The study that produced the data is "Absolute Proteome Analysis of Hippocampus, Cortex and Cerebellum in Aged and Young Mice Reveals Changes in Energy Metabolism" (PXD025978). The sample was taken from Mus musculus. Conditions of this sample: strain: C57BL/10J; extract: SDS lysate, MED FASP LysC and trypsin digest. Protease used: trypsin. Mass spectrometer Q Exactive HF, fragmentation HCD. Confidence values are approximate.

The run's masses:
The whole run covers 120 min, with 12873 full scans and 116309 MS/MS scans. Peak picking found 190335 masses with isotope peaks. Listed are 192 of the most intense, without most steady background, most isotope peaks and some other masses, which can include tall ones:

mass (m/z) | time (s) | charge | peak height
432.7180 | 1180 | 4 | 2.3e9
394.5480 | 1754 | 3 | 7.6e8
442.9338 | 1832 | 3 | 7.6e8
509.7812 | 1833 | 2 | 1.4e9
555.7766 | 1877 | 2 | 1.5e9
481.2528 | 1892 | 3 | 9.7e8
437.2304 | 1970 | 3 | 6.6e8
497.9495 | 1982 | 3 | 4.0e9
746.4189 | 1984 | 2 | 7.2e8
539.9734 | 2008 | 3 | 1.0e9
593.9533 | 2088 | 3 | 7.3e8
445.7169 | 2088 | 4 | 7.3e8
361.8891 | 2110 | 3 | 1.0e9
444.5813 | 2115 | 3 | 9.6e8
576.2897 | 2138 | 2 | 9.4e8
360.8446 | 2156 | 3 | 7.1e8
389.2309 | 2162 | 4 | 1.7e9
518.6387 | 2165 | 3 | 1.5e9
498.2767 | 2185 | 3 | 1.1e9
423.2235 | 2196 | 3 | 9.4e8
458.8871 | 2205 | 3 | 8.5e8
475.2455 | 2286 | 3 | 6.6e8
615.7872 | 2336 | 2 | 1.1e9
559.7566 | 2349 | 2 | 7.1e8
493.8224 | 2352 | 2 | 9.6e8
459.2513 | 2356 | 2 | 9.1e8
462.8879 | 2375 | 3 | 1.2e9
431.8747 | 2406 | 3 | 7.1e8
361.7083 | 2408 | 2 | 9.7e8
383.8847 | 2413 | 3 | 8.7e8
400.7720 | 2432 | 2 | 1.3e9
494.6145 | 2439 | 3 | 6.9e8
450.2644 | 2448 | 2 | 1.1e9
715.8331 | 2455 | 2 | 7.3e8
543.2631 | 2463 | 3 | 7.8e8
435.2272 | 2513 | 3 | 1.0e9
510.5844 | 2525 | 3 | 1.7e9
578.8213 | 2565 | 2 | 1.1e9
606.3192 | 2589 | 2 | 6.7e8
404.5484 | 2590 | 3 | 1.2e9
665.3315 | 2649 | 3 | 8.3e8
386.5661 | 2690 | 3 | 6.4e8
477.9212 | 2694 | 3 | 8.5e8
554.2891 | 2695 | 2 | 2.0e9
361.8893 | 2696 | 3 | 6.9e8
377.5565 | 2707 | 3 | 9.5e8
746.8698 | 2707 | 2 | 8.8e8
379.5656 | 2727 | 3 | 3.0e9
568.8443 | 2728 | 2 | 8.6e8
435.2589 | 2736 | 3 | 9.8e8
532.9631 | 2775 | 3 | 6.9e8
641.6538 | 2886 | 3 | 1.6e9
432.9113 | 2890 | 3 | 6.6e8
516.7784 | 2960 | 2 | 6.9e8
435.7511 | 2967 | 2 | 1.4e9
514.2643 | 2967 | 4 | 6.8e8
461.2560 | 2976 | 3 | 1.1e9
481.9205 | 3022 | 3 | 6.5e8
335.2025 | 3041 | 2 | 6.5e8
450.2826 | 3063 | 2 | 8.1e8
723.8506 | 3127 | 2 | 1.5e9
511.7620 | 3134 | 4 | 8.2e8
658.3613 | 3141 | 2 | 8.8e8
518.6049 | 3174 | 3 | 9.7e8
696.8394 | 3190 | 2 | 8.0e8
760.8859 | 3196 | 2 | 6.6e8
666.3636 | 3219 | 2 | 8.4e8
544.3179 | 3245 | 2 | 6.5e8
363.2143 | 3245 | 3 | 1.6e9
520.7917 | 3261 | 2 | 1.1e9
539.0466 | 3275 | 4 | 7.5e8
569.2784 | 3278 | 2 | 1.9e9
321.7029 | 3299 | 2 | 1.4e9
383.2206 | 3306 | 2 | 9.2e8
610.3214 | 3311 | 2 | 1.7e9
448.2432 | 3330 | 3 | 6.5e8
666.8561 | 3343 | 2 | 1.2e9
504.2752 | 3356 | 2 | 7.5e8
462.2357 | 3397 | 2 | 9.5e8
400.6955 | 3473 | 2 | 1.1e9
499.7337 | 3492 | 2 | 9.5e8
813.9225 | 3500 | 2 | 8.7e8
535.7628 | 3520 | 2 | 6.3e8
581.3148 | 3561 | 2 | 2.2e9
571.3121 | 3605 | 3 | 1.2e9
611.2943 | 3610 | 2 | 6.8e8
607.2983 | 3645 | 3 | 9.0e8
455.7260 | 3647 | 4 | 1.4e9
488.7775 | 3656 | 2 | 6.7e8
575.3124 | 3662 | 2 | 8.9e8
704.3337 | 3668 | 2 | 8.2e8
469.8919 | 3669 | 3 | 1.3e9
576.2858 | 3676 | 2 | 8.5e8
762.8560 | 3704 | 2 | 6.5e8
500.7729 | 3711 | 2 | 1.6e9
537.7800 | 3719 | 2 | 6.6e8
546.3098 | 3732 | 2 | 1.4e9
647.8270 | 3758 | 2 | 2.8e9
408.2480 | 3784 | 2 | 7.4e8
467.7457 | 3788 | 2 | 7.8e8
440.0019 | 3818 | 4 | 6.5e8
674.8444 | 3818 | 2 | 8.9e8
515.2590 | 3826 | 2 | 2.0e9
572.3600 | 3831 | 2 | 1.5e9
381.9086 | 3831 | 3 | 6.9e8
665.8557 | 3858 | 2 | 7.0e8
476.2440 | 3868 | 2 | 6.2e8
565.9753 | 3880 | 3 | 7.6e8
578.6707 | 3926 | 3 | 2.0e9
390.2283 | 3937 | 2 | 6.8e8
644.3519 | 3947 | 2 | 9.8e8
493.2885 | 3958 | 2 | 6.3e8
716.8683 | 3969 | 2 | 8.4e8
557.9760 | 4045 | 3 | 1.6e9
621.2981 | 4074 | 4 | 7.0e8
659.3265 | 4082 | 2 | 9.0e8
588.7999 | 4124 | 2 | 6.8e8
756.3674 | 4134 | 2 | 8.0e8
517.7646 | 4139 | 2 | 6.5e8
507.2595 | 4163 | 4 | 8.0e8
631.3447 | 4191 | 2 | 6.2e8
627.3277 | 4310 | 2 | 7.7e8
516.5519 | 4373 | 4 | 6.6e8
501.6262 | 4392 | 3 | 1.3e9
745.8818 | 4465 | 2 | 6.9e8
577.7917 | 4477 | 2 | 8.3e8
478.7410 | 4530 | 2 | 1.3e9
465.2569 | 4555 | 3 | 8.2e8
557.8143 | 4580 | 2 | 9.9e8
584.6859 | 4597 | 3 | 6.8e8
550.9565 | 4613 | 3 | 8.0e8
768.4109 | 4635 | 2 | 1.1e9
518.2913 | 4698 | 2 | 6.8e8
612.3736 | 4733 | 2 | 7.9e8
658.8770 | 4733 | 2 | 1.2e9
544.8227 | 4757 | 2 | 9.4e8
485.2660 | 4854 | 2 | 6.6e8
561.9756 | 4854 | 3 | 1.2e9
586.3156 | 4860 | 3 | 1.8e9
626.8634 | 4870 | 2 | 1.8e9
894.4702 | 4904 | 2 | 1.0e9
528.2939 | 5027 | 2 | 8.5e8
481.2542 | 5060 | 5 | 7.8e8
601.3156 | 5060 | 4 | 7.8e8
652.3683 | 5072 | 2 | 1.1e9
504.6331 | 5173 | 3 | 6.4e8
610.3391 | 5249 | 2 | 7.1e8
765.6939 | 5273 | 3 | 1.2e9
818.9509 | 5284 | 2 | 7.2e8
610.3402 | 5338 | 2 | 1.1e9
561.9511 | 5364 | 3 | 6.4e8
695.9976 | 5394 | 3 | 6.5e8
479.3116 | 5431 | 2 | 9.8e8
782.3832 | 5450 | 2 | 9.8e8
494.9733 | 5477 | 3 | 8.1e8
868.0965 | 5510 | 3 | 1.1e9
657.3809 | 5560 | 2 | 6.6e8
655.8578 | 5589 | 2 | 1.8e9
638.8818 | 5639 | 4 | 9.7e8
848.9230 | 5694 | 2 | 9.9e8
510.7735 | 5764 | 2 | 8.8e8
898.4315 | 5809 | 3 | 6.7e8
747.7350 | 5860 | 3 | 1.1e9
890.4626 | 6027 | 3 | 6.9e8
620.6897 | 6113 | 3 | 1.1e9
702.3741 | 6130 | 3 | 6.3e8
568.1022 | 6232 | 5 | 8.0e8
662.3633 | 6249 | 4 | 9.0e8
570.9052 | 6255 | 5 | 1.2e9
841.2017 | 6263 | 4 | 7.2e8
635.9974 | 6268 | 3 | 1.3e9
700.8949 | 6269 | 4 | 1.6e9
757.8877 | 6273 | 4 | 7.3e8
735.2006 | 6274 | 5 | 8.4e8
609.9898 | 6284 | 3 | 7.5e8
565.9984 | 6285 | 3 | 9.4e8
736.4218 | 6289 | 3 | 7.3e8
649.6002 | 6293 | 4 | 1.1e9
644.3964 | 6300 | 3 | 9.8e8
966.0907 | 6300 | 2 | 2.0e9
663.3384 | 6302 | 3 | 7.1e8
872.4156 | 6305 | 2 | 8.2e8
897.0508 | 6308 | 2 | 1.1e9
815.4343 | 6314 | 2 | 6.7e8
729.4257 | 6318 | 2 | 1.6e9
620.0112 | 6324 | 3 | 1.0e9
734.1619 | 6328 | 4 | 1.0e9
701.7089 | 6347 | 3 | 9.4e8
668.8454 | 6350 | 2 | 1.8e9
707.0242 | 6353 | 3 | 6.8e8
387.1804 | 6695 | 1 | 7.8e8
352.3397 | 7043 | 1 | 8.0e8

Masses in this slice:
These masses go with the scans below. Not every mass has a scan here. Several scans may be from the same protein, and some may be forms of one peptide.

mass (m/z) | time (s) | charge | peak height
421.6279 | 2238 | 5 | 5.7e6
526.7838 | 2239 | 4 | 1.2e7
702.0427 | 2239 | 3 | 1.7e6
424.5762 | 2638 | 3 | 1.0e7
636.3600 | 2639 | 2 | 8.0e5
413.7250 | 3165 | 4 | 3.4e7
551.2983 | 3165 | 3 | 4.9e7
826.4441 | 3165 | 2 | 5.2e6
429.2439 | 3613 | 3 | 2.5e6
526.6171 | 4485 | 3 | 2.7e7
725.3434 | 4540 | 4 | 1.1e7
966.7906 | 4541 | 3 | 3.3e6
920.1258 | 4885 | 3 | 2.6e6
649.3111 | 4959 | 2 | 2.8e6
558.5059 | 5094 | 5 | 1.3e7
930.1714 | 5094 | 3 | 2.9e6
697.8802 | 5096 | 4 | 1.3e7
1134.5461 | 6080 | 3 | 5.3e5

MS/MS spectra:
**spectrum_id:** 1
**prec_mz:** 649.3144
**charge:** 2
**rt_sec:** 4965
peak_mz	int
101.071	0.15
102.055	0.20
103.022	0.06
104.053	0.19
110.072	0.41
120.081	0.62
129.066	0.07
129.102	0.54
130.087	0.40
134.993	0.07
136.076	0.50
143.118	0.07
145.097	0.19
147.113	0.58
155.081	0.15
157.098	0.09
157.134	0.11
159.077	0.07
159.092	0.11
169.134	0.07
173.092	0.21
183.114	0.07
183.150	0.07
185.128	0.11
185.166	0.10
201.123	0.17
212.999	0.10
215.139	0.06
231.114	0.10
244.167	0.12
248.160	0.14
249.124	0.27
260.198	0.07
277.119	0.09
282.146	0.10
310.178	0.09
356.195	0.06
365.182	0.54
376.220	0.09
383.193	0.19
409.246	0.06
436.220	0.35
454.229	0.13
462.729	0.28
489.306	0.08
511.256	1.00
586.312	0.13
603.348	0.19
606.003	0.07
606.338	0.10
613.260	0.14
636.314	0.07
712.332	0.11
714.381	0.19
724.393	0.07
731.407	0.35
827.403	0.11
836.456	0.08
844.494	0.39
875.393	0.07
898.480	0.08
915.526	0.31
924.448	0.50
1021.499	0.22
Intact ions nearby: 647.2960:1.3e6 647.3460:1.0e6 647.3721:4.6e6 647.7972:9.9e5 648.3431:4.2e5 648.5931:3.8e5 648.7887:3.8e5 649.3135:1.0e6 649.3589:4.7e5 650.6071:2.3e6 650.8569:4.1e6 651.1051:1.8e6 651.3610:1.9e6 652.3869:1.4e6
Sequences that fit:
* EFPPCSIDVYK | near certain
Assignments:
511.256,y9++
120.081,immonium F
147.113,y1
129.102,y1-H2O
924.448,y8
136.076,immonium Y
130.087,y1-NH3
462.729,y8++
249.124,a2
1021.499,y9
102.055,a1
201.123,SI internal
827.403,y7
277.119,b2
310.178,y2
724.393,y6
183.114,SI-H2O internal
409.246,y3

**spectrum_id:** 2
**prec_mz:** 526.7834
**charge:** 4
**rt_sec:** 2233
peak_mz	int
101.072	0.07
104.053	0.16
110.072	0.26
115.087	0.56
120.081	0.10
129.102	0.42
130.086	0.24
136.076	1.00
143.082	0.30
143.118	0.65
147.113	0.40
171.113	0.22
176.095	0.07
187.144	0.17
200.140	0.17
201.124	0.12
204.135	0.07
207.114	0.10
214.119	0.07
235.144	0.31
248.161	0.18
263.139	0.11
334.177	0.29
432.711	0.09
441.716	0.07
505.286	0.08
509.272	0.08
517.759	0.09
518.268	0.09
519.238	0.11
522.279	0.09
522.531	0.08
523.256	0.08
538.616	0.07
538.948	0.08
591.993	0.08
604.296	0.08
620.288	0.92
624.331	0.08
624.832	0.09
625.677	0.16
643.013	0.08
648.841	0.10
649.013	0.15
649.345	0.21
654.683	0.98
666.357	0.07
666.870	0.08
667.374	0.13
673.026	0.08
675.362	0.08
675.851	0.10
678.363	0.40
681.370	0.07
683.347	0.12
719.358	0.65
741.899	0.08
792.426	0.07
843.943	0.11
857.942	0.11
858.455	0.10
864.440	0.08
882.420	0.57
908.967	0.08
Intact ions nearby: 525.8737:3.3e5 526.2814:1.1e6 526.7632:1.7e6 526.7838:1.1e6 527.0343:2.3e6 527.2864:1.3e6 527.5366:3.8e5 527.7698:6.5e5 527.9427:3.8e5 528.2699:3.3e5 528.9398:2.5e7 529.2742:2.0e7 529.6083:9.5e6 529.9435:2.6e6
Sequences that fit:
* AASTARHLYLRGGAGVGSMTK | near certain
Assignments:
136.076,immonium Y
654.683,y19+++
115.087,a2
129.102,y1-H2O
678.363,y20+++
147.113,y1
143.082,b2
110.072,immonium H
130.086,y1-NH3
248.161,y2
104.053,immonium M
625.677,y18+++
648.841,y13++
522.279,prec-H2O++++
522.531,prec-NH3++++
591.993,y17+++
741.899,b15++
523.256,y5
214.119,GVG internal
Likely interfering peptide: GLYVTDQEK [z=2] - b2 171.113, b3 334.177, y4 519.238, y5 620.288, y6 719.358, y7 882.420

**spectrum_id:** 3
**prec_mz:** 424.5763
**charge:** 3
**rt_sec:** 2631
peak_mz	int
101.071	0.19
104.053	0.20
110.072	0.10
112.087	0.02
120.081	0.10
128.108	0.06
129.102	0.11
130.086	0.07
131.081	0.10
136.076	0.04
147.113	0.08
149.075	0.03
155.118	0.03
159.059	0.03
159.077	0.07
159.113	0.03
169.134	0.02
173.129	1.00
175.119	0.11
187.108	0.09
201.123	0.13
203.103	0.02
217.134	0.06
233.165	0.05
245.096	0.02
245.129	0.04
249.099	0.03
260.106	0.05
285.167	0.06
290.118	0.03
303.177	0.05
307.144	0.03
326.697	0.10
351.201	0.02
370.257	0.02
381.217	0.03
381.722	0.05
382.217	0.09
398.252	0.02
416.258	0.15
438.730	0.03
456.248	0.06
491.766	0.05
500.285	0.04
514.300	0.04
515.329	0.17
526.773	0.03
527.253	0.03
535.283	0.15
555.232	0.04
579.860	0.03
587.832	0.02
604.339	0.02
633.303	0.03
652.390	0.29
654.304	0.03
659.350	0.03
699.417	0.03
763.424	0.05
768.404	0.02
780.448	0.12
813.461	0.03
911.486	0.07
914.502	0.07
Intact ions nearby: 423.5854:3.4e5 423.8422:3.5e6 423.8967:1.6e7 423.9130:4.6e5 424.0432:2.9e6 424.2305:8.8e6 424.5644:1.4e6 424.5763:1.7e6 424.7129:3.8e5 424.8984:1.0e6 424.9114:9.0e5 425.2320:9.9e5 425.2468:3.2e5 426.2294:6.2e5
Sequences that fit:
* PFITNPRAVEK | very likely
Assignments:
129.102,y1-H2O
120.081,immonium F
147.113,y1
130.086,y1-NH3
914.502,y8
217.134,a2
245.129,b2
514.300,y9++
813.461,y7
699.417,y6
112.087,immonium R-NH3
587.832,y10++

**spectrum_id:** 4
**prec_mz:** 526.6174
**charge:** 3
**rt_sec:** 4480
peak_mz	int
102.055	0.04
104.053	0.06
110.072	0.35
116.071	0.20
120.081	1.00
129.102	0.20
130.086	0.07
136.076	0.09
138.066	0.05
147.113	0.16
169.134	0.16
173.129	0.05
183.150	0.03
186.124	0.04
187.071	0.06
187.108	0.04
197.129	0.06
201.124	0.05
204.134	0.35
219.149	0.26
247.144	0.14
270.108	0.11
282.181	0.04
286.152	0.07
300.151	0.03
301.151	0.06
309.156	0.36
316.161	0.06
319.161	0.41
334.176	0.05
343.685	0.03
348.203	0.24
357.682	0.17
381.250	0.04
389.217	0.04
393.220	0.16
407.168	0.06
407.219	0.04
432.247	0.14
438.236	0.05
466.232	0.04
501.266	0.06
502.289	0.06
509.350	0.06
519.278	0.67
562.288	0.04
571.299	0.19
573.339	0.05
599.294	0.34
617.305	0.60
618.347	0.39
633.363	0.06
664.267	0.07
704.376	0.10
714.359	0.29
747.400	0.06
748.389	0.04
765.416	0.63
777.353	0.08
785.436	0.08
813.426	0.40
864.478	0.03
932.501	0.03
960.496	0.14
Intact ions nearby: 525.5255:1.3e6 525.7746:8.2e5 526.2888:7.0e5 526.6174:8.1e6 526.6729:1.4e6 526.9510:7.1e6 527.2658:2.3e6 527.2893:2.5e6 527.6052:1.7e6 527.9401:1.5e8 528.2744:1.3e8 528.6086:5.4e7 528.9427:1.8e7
Sequences that fit:
* PLHPGDPVFVSLDGK | near certain
Assignments:
120.081,immonium F
519.278,y5
765.416,y7
617.305,b6
319.161,y3
813.426,b8
618.347,y6
309.156,b6++
110.072,immonium H
204.134,y2
599.294,b6-H2O
714.359,b7
219.149,VF-CO internal
348.203,b3
129.102,y1-H2O
357.682,b7++
169.134,PV-CO internal
147.113,y1
432.247,y4
960.496,b9
247.144,VF internal
270.108,PGD internal
785.436,a8
130.086,y1-NH3
407.168,HPGD internal
747.400,y7-H2O
501.266,y5-H2O
197.129,PV internal
301.151,y3-H2O
201.124,SL internal
173.129,SL-CO internal
334.176,FVS internal
466.232,PGDPV internal
186.124,y2-H2O
748.389,y7-NH3
187.108,y2-NH3
407.219,b8++
864.478,y8
183.150,a2
300.151,b6-H2O++
932.501,a9

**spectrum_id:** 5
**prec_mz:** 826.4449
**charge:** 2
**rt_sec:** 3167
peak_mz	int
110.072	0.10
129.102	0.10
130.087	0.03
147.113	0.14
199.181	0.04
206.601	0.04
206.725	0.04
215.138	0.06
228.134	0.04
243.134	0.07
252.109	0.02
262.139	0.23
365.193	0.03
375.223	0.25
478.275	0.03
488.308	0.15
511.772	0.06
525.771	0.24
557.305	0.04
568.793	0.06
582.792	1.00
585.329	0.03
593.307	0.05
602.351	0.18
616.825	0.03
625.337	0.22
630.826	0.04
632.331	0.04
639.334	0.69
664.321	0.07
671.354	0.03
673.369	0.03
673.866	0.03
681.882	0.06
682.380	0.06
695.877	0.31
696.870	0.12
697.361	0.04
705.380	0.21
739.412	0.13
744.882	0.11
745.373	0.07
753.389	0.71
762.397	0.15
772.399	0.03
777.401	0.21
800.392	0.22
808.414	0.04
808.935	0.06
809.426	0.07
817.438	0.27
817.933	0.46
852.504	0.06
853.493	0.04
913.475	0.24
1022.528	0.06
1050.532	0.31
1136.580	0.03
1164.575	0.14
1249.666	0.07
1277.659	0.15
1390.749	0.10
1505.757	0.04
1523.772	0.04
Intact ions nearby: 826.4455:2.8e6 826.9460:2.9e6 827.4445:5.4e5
Sequences that fit:
* IEASRNELHNLLDK | near certain
Assignments:
582.792,b10++
753.389,b13++
639.334,b11++
817.933,prec-NH3++
695.877,b12++
1050.532,b9
817.438,prec-H2O++
375.223,y3
525.771,b9++
913.475,b8
262.139,y2
800.392,b7
705.380,y12++
602.351,y5
488.308,y4
1277.659,b11
147.113,y1
1164.575,b10
739.412,y6
696.870,y12-NH3++
744.882,b13-NH3++
110.072,immonium H
129.102,y1-H2O
1390.749,b12
1249.666,a11
243.134,b2
215.138,a2
630.826,b11-NH3++
557.305,b5
228.134,NL internal
130.087,y1-NH3
772.399,a7
671.354,b6
478.275,LHNL internal
585.329,y5-NH3
1136.580,a10
365.193,LHN internal
252.109,HN internal

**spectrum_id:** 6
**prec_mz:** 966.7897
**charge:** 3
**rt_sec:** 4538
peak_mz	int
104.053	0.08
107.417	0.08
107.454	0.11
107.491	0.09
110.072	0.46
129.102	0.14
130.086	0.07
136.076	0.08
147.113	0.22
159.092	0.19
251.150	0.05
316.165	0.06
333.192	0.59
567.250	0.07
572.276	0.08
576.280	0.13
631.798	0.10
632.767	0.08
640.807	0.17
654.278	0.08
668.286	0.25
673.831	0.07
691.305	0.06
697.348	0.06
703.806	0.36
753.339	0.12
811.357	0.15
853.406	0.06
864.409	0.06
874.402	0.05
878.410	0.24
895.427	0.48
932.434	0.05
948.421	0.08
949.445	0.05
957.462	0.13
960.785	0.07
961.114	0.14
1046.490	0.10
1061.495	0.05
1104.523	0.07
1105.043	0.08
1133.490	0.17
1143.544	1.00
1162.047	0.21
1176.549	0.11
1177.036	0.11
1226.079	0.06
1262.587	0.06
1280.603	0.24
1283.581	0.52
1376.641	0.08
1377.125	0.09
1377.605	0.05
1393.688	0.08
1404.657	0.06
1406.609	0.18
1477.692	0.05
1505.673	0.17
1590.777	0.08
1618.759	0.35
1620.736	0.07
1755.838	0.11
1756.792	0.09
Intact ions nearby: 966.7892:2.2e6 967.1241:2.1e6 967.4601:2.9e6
Sequences that fit:
* VDYPRNESGDMAAVIHPNLQDQDWK | near certain
Assignments:
1143.544,y9
333.192,y2
1283.581,b23++
895.427,y23+++
110.072,immonium H
703.806,b13++
1618.759,b15
668.286,b12++
878.410,b16++
1280.603,y10
147.113,y1
1162.047,b21++
159.092,immonium W
1406.609,b13
640.807,y10++
1505.673,b14
1133.490,b10
961.114,prec-NH3+++
129.102,y1-H2O
576.280,y4
753.339,b14++
631.798,y10-H2O++
1046.490,y8
632.767,b11++
1393.688,y11
136.076,immonium Y
104.053,immonium M
1376.641,b24++
572.276,y9++
960.785,prec-H2O+++
130.086,y1-NH3
1104.523,b20++
567.250,b10++
691.305,y5
1262.587,y10-H2O
316.165,b5++
1226.079,b22++
697.348,y11++
874.402,b7
251.150,IH internal

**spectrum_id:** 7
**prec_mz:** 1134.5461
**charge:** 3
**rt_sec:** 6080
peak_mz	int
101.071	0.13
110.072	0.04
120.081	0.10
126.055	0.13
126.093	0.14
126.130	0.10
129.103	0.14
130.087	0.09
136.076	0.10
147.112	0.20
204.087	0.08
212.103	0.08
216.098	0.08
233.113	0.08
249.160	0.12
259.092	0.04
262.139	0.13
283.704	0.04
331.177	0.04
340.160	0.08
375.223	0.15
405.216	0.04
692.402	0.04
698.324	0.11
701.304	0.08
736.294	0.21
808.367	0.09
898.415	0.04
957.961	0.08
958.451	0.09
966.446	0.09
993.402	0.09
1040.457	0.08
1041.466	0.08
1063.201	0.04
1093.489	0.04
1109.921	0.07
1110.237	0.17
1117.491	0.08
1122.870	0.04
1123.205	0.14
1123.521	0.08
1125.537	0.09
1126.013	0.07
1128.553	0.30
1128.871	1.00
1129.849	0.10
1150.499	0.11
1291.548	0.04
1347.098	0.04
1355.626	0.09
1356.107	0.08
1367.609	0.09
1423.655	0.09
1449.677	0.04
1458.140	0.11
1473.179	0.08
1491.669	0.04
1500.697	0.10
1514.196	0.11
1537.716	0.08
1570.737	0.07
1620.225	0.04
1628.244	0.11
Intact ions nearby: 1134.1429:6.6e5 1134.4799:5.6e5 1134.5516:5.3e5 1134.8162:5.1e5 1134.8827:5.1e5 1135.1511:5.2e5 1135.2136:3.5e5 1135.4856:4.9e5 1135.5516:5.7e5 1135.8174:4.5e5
Sequences that fit:
* QSLQVIESAMERDRYMSPMEAQEFGILDK | very likely
Assignments:
1128.871,prec-NH3+++
1128.553,prec-H2O+++
147.112,y1
375.223,y3
129.103,y1-H2O
101.071,a1
262.139,y2
1514.196,b26++
1628.244,b28++
120.081,immonium F
136.076,immonium Y
130.087,y1-NH3
1355.626,b23++
1423.655,y24++
216.098,b2
957.961,y16++
1473.179,y25++
1570.737,b27++
692.402,y6
1347.098,b23-NH3++

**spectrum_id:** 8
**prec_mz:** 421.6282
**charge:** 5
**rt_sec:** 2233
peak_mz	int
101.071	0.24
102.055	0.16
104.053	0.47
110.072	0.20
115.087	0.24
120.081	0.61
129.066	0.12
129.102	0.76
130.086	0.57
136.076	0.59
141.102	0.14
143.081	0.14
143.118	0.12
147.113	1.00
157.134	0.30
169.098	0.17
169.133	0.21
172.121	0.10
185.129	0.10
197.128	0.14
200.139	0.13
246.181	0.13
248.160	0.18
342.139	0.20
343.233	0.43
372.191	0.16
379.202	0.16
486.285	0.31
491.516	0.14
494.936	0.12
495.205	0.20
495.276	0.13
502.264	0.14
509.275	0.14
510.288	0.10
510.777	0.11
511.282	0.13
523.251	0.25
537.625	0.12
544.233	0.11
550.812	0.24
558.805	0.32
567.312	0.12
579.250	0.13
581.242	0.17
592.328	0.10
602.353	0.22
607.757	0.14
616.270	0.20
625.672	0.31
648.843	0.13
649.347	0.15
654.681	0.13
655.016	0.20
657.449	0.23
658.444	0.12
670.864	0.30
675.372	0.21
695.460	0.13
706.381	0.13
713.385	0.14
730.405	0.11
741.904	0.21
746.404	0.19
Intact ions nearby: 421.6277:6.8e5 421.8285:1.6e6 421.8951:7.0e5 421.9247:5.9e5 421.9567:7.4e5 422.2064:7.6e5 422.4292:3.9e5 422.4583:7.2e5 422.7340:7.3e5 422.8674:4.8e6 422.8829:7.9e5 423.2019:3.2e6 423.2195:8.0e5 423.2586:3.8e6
The same neutral mass as scan 2, in a different charge state and at about the same time. Recurring here: scan 2's b2, b15++, y1, y2, y5, y13++, y18+++ and y19+++.
Sequences that fit:
* AASTARHLYLRGGAGVGSMTK | near certain
Assignments:
147.113,y1
129.102,y1-H2O
136.076,immonium Y
130.086,y1-NH3
104.053,immonium M
558.805,y12-NH3++
625.672,y18+++
523.251,y5
115.087,a2
741.904,b15++
110.072,immonium H
655.016,y19+++ isotope
248.160,y2
379.202,y3
649.347,y13++ isotope
713.385,b14++
143.081,b2
648.843,y13++
654.681,y19+++
495.276,b15+++ isotope
494.936,b15+++
567.312,y12++

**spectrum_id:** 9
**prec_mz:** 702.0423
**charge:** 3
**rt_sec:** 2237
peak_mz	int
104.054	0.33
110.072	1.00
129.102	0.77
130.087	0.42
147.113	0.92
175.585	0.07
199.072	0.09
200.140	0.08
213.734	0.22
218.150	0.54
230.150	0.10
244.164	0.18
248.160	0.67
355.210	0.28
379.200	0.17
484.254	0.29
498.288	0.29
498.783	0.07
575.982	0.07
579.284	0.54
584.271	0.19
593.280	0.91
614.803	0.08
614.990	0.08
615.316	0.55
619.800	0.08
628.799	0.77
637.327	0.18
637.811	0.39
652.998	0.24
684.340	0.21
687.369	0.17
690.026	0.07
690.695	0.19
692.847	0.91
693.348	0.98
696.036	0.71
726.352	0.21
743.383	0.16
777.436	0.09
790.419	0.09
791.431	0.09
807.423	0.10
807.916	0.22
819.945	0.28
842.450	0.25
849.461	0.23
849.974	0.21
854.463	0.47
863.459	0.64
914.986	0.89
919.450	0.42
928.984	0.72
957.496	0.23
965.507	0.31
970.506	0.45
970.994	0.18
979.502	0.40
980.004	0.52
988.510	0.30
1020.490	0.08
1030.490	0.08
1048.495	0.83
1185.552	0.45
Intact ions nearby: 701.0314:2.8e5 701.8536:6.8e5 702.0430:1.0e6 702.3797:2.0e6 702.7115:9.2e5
The same neutral mass as scan 8, at another charge and at about the same time. The peaks in common include scan 8's y1, y2 and y3.
Sequences that fit:
* AASTARHLYLRGGAGVGSMTK | very likely
Assignments:
110.072,immonium H
147.113,y1
129.102,y1-H2O
928.984,b19++
696.036,prec-H2O+++
248.160,y2
863.459,b18++
980.004,b20++ isotope
854.463,b18-H2O++
970.506,b20-H2O++
130.087,y1-NH3
979.502,b20++
104.054,immonium M
819.945,b17++
970.994,b20-NH3++
379.200,y3
230.150,y2-H2O
791.431,b16++

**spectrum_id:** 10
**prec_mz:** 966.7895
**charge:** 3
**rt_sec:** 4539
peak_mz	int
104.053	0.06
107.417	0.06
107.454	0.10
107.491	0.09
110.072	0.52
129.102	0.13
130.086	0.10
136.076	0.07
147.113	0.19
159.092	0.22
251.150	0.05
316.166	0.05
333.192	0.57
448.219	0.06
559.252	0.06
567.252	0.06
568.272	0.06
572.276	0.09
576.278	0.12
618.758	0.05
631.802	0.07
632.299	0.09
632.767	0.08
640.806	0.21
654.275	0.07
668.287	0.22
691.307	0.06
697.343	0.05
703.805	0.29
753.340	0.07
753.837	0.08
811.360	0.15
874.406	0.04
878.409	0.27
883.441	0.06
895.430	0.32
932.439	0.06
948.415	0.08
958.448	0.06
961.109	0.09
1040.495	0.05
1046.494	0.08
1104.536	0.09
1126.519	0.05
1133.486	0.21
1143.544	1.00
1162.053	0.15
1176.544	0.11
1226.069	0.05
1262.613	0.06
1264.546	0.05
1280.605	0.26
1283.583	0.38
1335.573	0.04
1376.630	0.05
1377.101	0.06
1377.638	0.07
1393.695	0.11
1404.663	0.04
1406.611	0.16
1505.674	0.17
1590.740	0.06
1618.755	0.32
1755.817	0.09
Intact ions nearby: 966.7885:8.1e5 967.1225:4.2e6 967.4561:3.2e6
Same precursor as scan 6 and at about the same time. Recurring here: scan 6's y8, y9, y9++, y10, y10++, y11, y11++ and y23+++.
Sequences that fit:
* VDYPRNESGDMAAVIHPNLQDQDWK | near certain
Assignments:
1143.544,y9
333.192,y2
110.072,immonium H
1283.583,b23++
1618.755,b15
895.430,y23+++
703.805,b13++
878.409,b16++
1280.605,y10
668.287,b12++
159.092,immonium W
1133.486,b10
640.806,y10++
147.113,y1
1505.674,b14
1406.611,b13
1162.053,b21++
129.102,y1-H2O
576.278,y4
1393.695,y11
130.086,y1-NH3
961.109,prec-NH3+++
1755.817,b16
1104.536,b20++
572.276,y9++
632.299,y10-NH3++
753.837,b14++ isotope
632.767,b11++
1046.494,y8
136.076,immonium Y
753.340,b14++
631.802,y10-H2O++
104.053,immonium M
883.441,y15++
691.307,y5
559.252,y4-NH3
932.439,y7
448.219,y3
567.252,b10++
568.272,PNLQD internal
251.150,IH internal
697.343,y11++
1264.546,b11
1126.519,y9-NH3
1376.630,b24++
1040.495,b19++
1226.069,b22++
316.166,b5++
1335.573,b12
874.406,b7

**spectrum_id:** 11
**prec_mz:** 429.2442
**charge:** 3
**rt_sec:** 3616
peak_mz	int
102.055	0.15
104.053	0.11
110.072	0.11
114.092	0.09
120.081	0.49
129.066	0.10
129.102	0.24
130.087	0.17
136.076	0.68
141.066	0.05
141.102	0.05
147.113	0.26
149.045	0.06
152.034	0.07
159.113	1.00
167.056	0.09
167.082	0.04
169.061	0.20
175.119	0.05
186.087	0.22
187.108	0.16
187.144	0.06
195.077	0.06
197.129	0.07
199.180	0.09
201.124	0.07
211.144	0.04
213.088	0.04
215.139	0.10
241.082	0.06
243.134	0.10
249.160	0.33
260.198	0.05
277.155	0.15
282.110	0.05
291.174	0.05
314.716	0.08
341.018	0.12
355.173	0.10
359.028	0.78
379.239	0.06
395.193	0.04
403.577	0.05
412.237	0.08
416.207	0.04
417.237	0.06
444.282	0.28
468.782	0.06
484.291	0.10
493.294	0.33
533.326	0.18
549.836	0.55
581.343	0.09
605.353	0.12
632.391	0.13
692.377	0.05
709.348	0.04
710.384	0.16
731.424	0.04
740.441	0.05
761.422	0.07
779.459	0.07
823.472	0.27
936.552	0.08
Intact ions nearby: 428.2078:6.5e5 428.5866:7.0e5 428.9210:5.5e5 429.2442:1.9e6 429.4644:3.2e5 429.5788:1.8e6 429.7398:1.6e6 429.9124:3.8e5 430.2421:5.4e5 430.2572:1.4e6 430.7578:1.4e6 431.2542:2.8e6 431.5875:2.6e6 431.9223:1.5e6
Sequences that fit:
* SVYLIEHPSLK | near certain
Assignments:
159.113,a2
136.076,immonium Y
444.282,y4
823.472,y7
147.113,y1
129.102,y1-H2O
130.087,y1-NH3
187.108,b2
710.384,y6
102.055,immonium E
110.072,immonium H
581.343,y5
936.552,y8
412.237,y7++
468.782,y8++
260.198,y2
692.377,y6-H2O
291.174,y5++

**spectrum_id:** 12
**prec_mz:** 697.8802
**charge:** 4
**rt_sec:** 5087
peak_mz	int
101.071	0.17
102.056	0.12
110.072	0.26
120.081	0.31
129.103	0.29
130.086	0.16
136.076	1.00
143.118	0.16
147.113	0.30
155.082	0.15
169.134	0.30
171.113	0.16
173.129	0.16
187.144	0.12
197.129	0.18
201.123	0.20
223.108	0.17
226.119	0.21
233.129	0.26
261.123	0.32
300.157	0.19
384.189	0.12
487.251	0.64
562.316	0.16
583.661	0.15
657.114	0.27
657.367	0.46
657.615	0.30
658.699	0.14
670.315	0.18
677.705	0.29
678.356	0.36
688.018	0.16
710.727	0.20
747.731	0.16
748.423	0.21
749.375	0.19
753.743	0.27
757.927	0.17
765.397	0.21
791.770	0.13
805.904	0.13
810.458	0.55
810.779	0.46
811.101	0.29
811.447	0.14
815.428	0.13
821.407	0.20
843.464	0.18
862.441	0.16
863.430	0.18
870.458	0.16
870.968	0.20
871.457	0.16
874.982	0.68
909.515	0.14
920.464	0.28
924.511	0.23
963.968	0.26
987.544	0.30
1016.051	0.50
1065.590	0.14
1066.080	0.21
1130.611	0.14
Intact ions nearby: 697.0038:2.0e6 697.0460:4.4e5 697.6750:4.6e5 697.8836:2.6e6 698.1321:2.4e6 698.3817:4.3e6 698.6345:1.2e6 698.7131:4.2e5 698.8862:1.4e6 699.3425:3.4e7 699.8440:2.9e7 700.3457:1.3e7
Sequences that fit:
* YPVGIEVGPQPHGVLRADILDQMRK | very likely
Assignments:
136.076,immonium Y
874.982,y15++
1016.051,y18++
657.367,y24++++ isotope
261.123,b2
147.113,y1
657.615,y24++++ 2nd isotope
987.544,y17++
677.705,y18+++
129.103,y1-H2O
657.114,y24++++
753.743,y20+++
110.072,immonium H
233.129,a2
710.727,y19+++
300.157,GIE internal
843.464,y23+++
757.927,y13++
101.071,immonium Q
562.316,y4
130.086,y1-NH3
583.661,y15+++
658.699,y17+++
1065.590,y19++
815.428,b8
102.056,immonium E

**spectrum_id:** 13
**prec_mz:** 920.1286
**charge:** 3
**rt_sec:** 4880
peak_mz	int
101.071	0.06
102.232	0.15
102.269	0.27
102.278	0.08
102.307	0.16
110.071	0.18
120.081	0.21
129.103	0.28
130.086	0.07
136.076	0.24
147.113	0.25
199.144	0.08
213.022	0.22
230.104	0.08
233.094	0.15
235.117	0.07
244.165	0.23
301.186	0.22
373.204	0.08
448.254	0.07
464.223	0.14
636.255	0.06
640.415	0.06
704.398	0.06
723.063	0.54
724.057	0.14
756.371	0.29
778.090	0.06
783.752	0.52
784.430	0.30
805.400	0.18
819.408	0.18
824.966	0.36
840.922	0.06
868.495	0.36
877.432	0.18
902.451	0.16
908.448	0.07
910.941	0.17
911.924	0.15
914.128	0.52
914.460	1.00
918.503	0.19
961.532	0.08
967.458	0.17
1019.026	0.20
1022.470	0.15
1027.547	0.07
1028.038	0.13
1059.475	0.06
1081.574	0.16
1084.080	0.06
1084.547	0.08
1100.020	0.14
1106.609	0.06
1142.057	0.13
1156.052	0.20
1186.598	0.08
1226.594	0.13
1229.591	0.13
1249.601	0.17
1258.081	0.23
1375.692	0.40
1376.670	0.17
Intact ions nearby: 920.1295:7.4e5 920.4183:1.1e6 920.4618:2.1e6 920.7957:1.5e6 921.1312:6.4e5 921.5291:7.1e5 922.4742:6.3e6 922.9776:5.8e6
Sequences that fit:
* EMSEDLPYEVRRAQEINHLFGPK | very likely
Assignments:
914.460,prec-H2O+++ isotope
914.128,prec-H2O+++
129.103,y1-H2O
147.113,y1
136.076,immonium Y
244.165,y2
301.186,y3
120.081,immonium F
1019.026,y17-NH3++
1156.052,b19++
110.071,immonium H
233.094,a2
1022.470,b17-NH3++
1229.591,b20++
130.086,y1-NH3
448.254,y4
1027.547,y17++
1084.080,y18++
101.071,immonium Q

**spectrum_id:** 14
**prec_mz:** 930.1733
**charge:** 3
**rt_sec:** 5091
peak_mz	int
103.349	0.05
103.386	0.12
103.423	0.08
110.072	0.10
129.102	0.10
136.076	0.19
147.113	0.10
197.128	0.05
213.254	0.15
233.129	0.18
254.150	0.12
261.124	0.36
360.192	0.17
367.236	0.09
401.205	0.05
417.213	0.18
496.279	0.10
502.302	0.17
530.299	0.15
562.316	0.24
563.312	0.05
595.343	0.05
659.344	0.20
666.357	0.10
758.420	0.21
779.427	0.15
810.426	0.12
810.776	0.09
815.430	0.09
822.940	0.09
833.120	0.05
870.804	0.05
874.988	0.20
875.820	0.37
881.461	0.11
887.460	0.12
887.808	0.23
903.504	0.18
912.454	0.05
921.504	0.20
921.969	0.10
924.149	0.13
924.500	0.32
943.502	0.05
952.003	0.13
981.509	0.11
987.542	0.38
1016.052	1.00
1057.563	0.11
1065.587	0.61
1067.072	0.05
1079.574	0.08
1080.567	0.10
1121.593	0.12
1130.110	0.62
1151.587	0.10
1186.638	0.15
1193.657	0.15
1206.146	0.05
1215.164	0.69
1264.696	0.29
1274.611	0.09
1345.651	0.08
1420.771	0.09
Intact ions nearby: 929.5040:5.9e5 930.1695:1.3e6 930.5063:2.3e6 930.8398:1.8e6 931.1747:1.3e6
Same neutral mass as scan 12, in a different charge state and at about the same time. Recurring here: scan 12's b2, b8, y1, y4, y15++, y17++, y18++ and y19++.
Sequences that fit:
* YPVGIEVGPQPHGVLRADILDQMRK | very likely
Assignments:
1016.052,y18++
1215.164,y22++
1130.110,y20++
1065.587,y19++
987.542,y17++
875.820,y24+++
261.124,b2
924.500,prec-NH3+++
1264.696,y23++
562.316,y4
758.420,b7
659.344,b6
874.988,y15++
136.076,immonium Y
233.129,a2
417.213,b4
903.504,y7
502.302,a5
360.192,b3
530.299,b5
1186.638,y21++
254.150,PVG internal
1121.593,y20-NH3++
129.102,y1-H2O
147.113,y1
496.279,PVGIE internal
110.072,immonium H
815.430,b8
367.236,PVGI internal
1206.146,y22-H2O++
595.343,PVGIEV internal
197.128,PV internal
943.502,b18++

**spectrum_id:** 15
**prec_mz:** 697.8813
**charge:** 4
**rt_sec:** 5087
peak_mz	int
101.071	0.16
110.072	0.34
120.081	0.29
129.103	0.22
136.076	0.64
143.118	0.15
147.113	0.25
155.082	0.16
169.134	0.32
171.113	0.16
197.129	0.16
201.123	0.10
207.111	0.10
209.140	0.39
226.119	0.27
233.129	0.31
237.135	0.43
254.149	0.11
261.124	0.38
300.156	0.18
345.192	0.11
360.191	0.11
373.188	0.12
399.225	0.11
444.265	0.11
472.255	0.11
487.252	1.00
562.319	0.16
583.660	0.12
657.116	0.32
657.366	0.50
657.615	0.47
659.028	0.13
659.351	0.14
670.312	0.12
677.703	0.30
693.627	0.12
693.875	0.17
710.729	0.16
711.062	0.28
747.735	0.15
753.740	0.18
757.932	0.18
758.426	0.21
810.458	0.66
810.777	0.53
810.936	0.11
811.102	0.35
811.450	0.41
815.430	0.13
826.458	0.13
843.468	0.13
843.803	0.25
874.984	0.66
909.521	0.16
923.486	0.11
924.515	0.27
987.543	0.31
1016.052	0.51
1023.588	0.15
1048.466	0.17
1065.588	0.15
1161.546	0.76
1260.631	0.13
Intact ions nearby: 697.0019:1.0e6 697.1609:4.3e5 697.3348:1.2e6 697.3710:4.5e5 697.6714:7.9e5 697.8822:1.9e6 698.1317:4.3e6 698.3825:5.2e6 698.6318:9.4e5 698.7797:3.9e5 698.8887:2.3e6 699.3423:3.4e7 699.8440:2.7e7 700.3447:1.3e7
Same neutral mass as scan 14, at another charge and at about the same time. Recurring here: that scan's b3, b8, y1, y4, y15++, y17++, y18++ and y19++.
Sequences that fit:
* YPVGIEVGPQPHGVLRADILDQMRK | very likely
Assignments:
874.984,y15++
136.076,immonium Y
1016.052,y18++
657.366,y24++++ isotope
657.615,y24++++ 2nd isotope
261.124,b2
110.072,immonium H
657.116,y24++++
987.543,y17++
233.129,a2
677.703,y18+++
711.062,y19+++ isotope
843.803,y23+++ isotope
147.113,y1
129.103,y1-H2O
300.156,GIE internal
753.740,y20+++
757.932,y13++
693.875,prec-NH3++++ isotope
562.319,y4
710.729,y19+++
101.071,immonium Q
1065.588,y19++
815.430,b8
826.458,y14++
843.468,y23+++
583.660,y15+++
693.627,prec-NH3++++
399.225,VGIE internal
360.191,b3
254.149,PVG internal

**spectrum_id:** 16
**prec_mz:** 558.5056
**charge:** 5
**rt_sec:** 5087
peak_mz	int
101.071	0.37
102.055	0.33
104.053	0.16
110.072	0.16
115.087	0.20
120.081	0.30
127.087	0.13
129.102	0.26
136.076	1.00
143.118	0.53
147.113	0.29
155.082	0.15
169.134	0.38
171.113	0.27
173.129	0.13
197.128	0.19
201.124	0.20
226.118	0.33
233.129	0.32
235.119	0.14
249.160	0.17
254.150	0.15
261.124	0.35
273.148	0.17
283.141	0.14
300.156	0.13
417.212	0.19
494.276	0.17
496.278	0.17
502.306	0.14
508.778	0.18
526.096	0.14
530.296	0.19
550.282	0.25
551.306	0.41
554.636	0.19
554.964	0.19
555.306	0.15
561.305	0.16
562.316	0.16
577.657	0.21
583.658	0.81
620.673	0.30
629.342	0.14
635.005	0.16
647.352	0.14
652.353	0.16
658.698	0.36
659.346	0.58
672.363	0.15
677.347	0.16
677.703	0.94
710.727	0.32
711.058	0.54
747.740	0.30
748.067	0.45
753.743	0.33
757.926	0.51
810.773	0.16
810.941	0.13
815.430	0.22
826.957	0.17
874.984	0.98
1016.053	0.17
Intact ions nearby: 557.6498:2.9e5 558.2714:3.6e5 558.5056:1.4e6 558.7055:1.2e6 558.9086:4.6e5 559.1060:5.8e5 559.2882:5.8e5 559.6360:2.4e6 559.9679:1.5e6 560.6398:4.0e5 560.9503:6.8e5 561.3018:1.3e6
Same neutral mass as scan 12, at another charge and at about the same time. The peaks in common include that scan's y13++, y15++, y15+++, y17+++, y18++, y18+++, y19+++ and y20+++.
Sequences that fit:
* YPVGIEVGPQPHGVLRADILDQMRK | near certain
Assignments:
136.076,immonium Y
874.984,y15++
677.703,y18+++
583.658,y15+++
659.346,b6
711.058,y19+++ isotope
143.118,GI-CO internal
757.926,y13++
551.306,y14+++
169.134,PV-CO internal
101.071,immonium Q
658.698,y17+++
261.124,b2
102.055,immonium E
753.743,y20+++
226.118,PQ internal
710.727,y19+++
233.129,a2
147.113,y1
171.113,GI internal
129.102,y1-H2O
815.430,b8
530.296,b5
197.128,PV internal
417.212,b4
273.148,y4-NH3++
496.278,PVGIE internal
1016.053,y18++
110.072,immonium H
677.347,y5
104.053,immonium M
562.316,y4
254.150,PVG internal
155.082,GP internal
235.119,PH internal
283.141,GPQ internal
629.342,b18+++
502.306,a5
127.087,GP-CO internal
300.156,GIE internal

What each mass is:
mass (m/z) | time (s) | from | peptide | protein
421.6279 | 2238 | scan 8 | AASTARHLYLRGGAGVGSMTK | Rps19
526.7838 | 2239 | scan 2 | AASTARHLYLRGGAGVGSMTK | Rps19
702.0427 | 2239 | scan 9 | AASTARHLYLRGGAGVGSMTK | Rps19
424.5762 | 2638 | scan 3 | PFITNPRAVEK | Aspa
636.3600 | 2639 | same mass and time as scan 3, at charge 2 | PFITNPRAVEK | Aspa
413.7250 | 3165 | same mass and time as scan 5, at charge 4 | IEASRNELHNLLDK | Arl8b
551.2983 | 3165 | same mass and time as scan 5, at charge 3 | IEASRNELHNLLDK | Arl8b
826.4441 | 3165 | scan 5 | IEASRNELHNLLDK | Arl8b
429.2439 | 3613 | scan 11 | SVYLIEHPSLK | Aspa
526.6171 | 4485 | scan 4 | PLHPGDPVFVSLDGK | Aspa
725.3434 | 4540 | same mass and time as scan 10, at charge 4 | VDYPRNESGDMAAVIHPNLQDQDWK | Aspa
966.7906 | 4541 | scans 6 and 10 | VDYPRNESGDMAAVIHPNLQDQDWK | Aspa
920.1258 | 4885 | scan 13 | EMSEDLPYEVRRAQEINHLFGPK | Aspa
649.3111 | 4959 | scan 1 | EFPPCSIDVYK | Aspa
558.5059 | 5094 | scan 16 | YPVGIEVGPQPHGVLRADILDQMRK | Aspa
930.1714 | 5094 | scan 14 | YPVGIEVGPQPHGVLRADILDQMRK | Aspa
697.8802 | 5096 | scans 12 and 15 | YPVGIEVGPQPHGVLRADILDQMRK | Aspa
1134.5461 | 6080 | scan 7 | QSLQVIESAMERDRYMSPMEAQEFGILDK | Clpp

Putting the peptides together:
- Scans 1, 3, 4, 6, 10, 11, 12, 13, 14, 15 and 16: 7 peptides of Aspartoacylase (Aspa, Q8R3P0). These scans cover residues 49-59, 80-102, 152-162, 172-196, 213-223 and 228-267 of its 312 residues.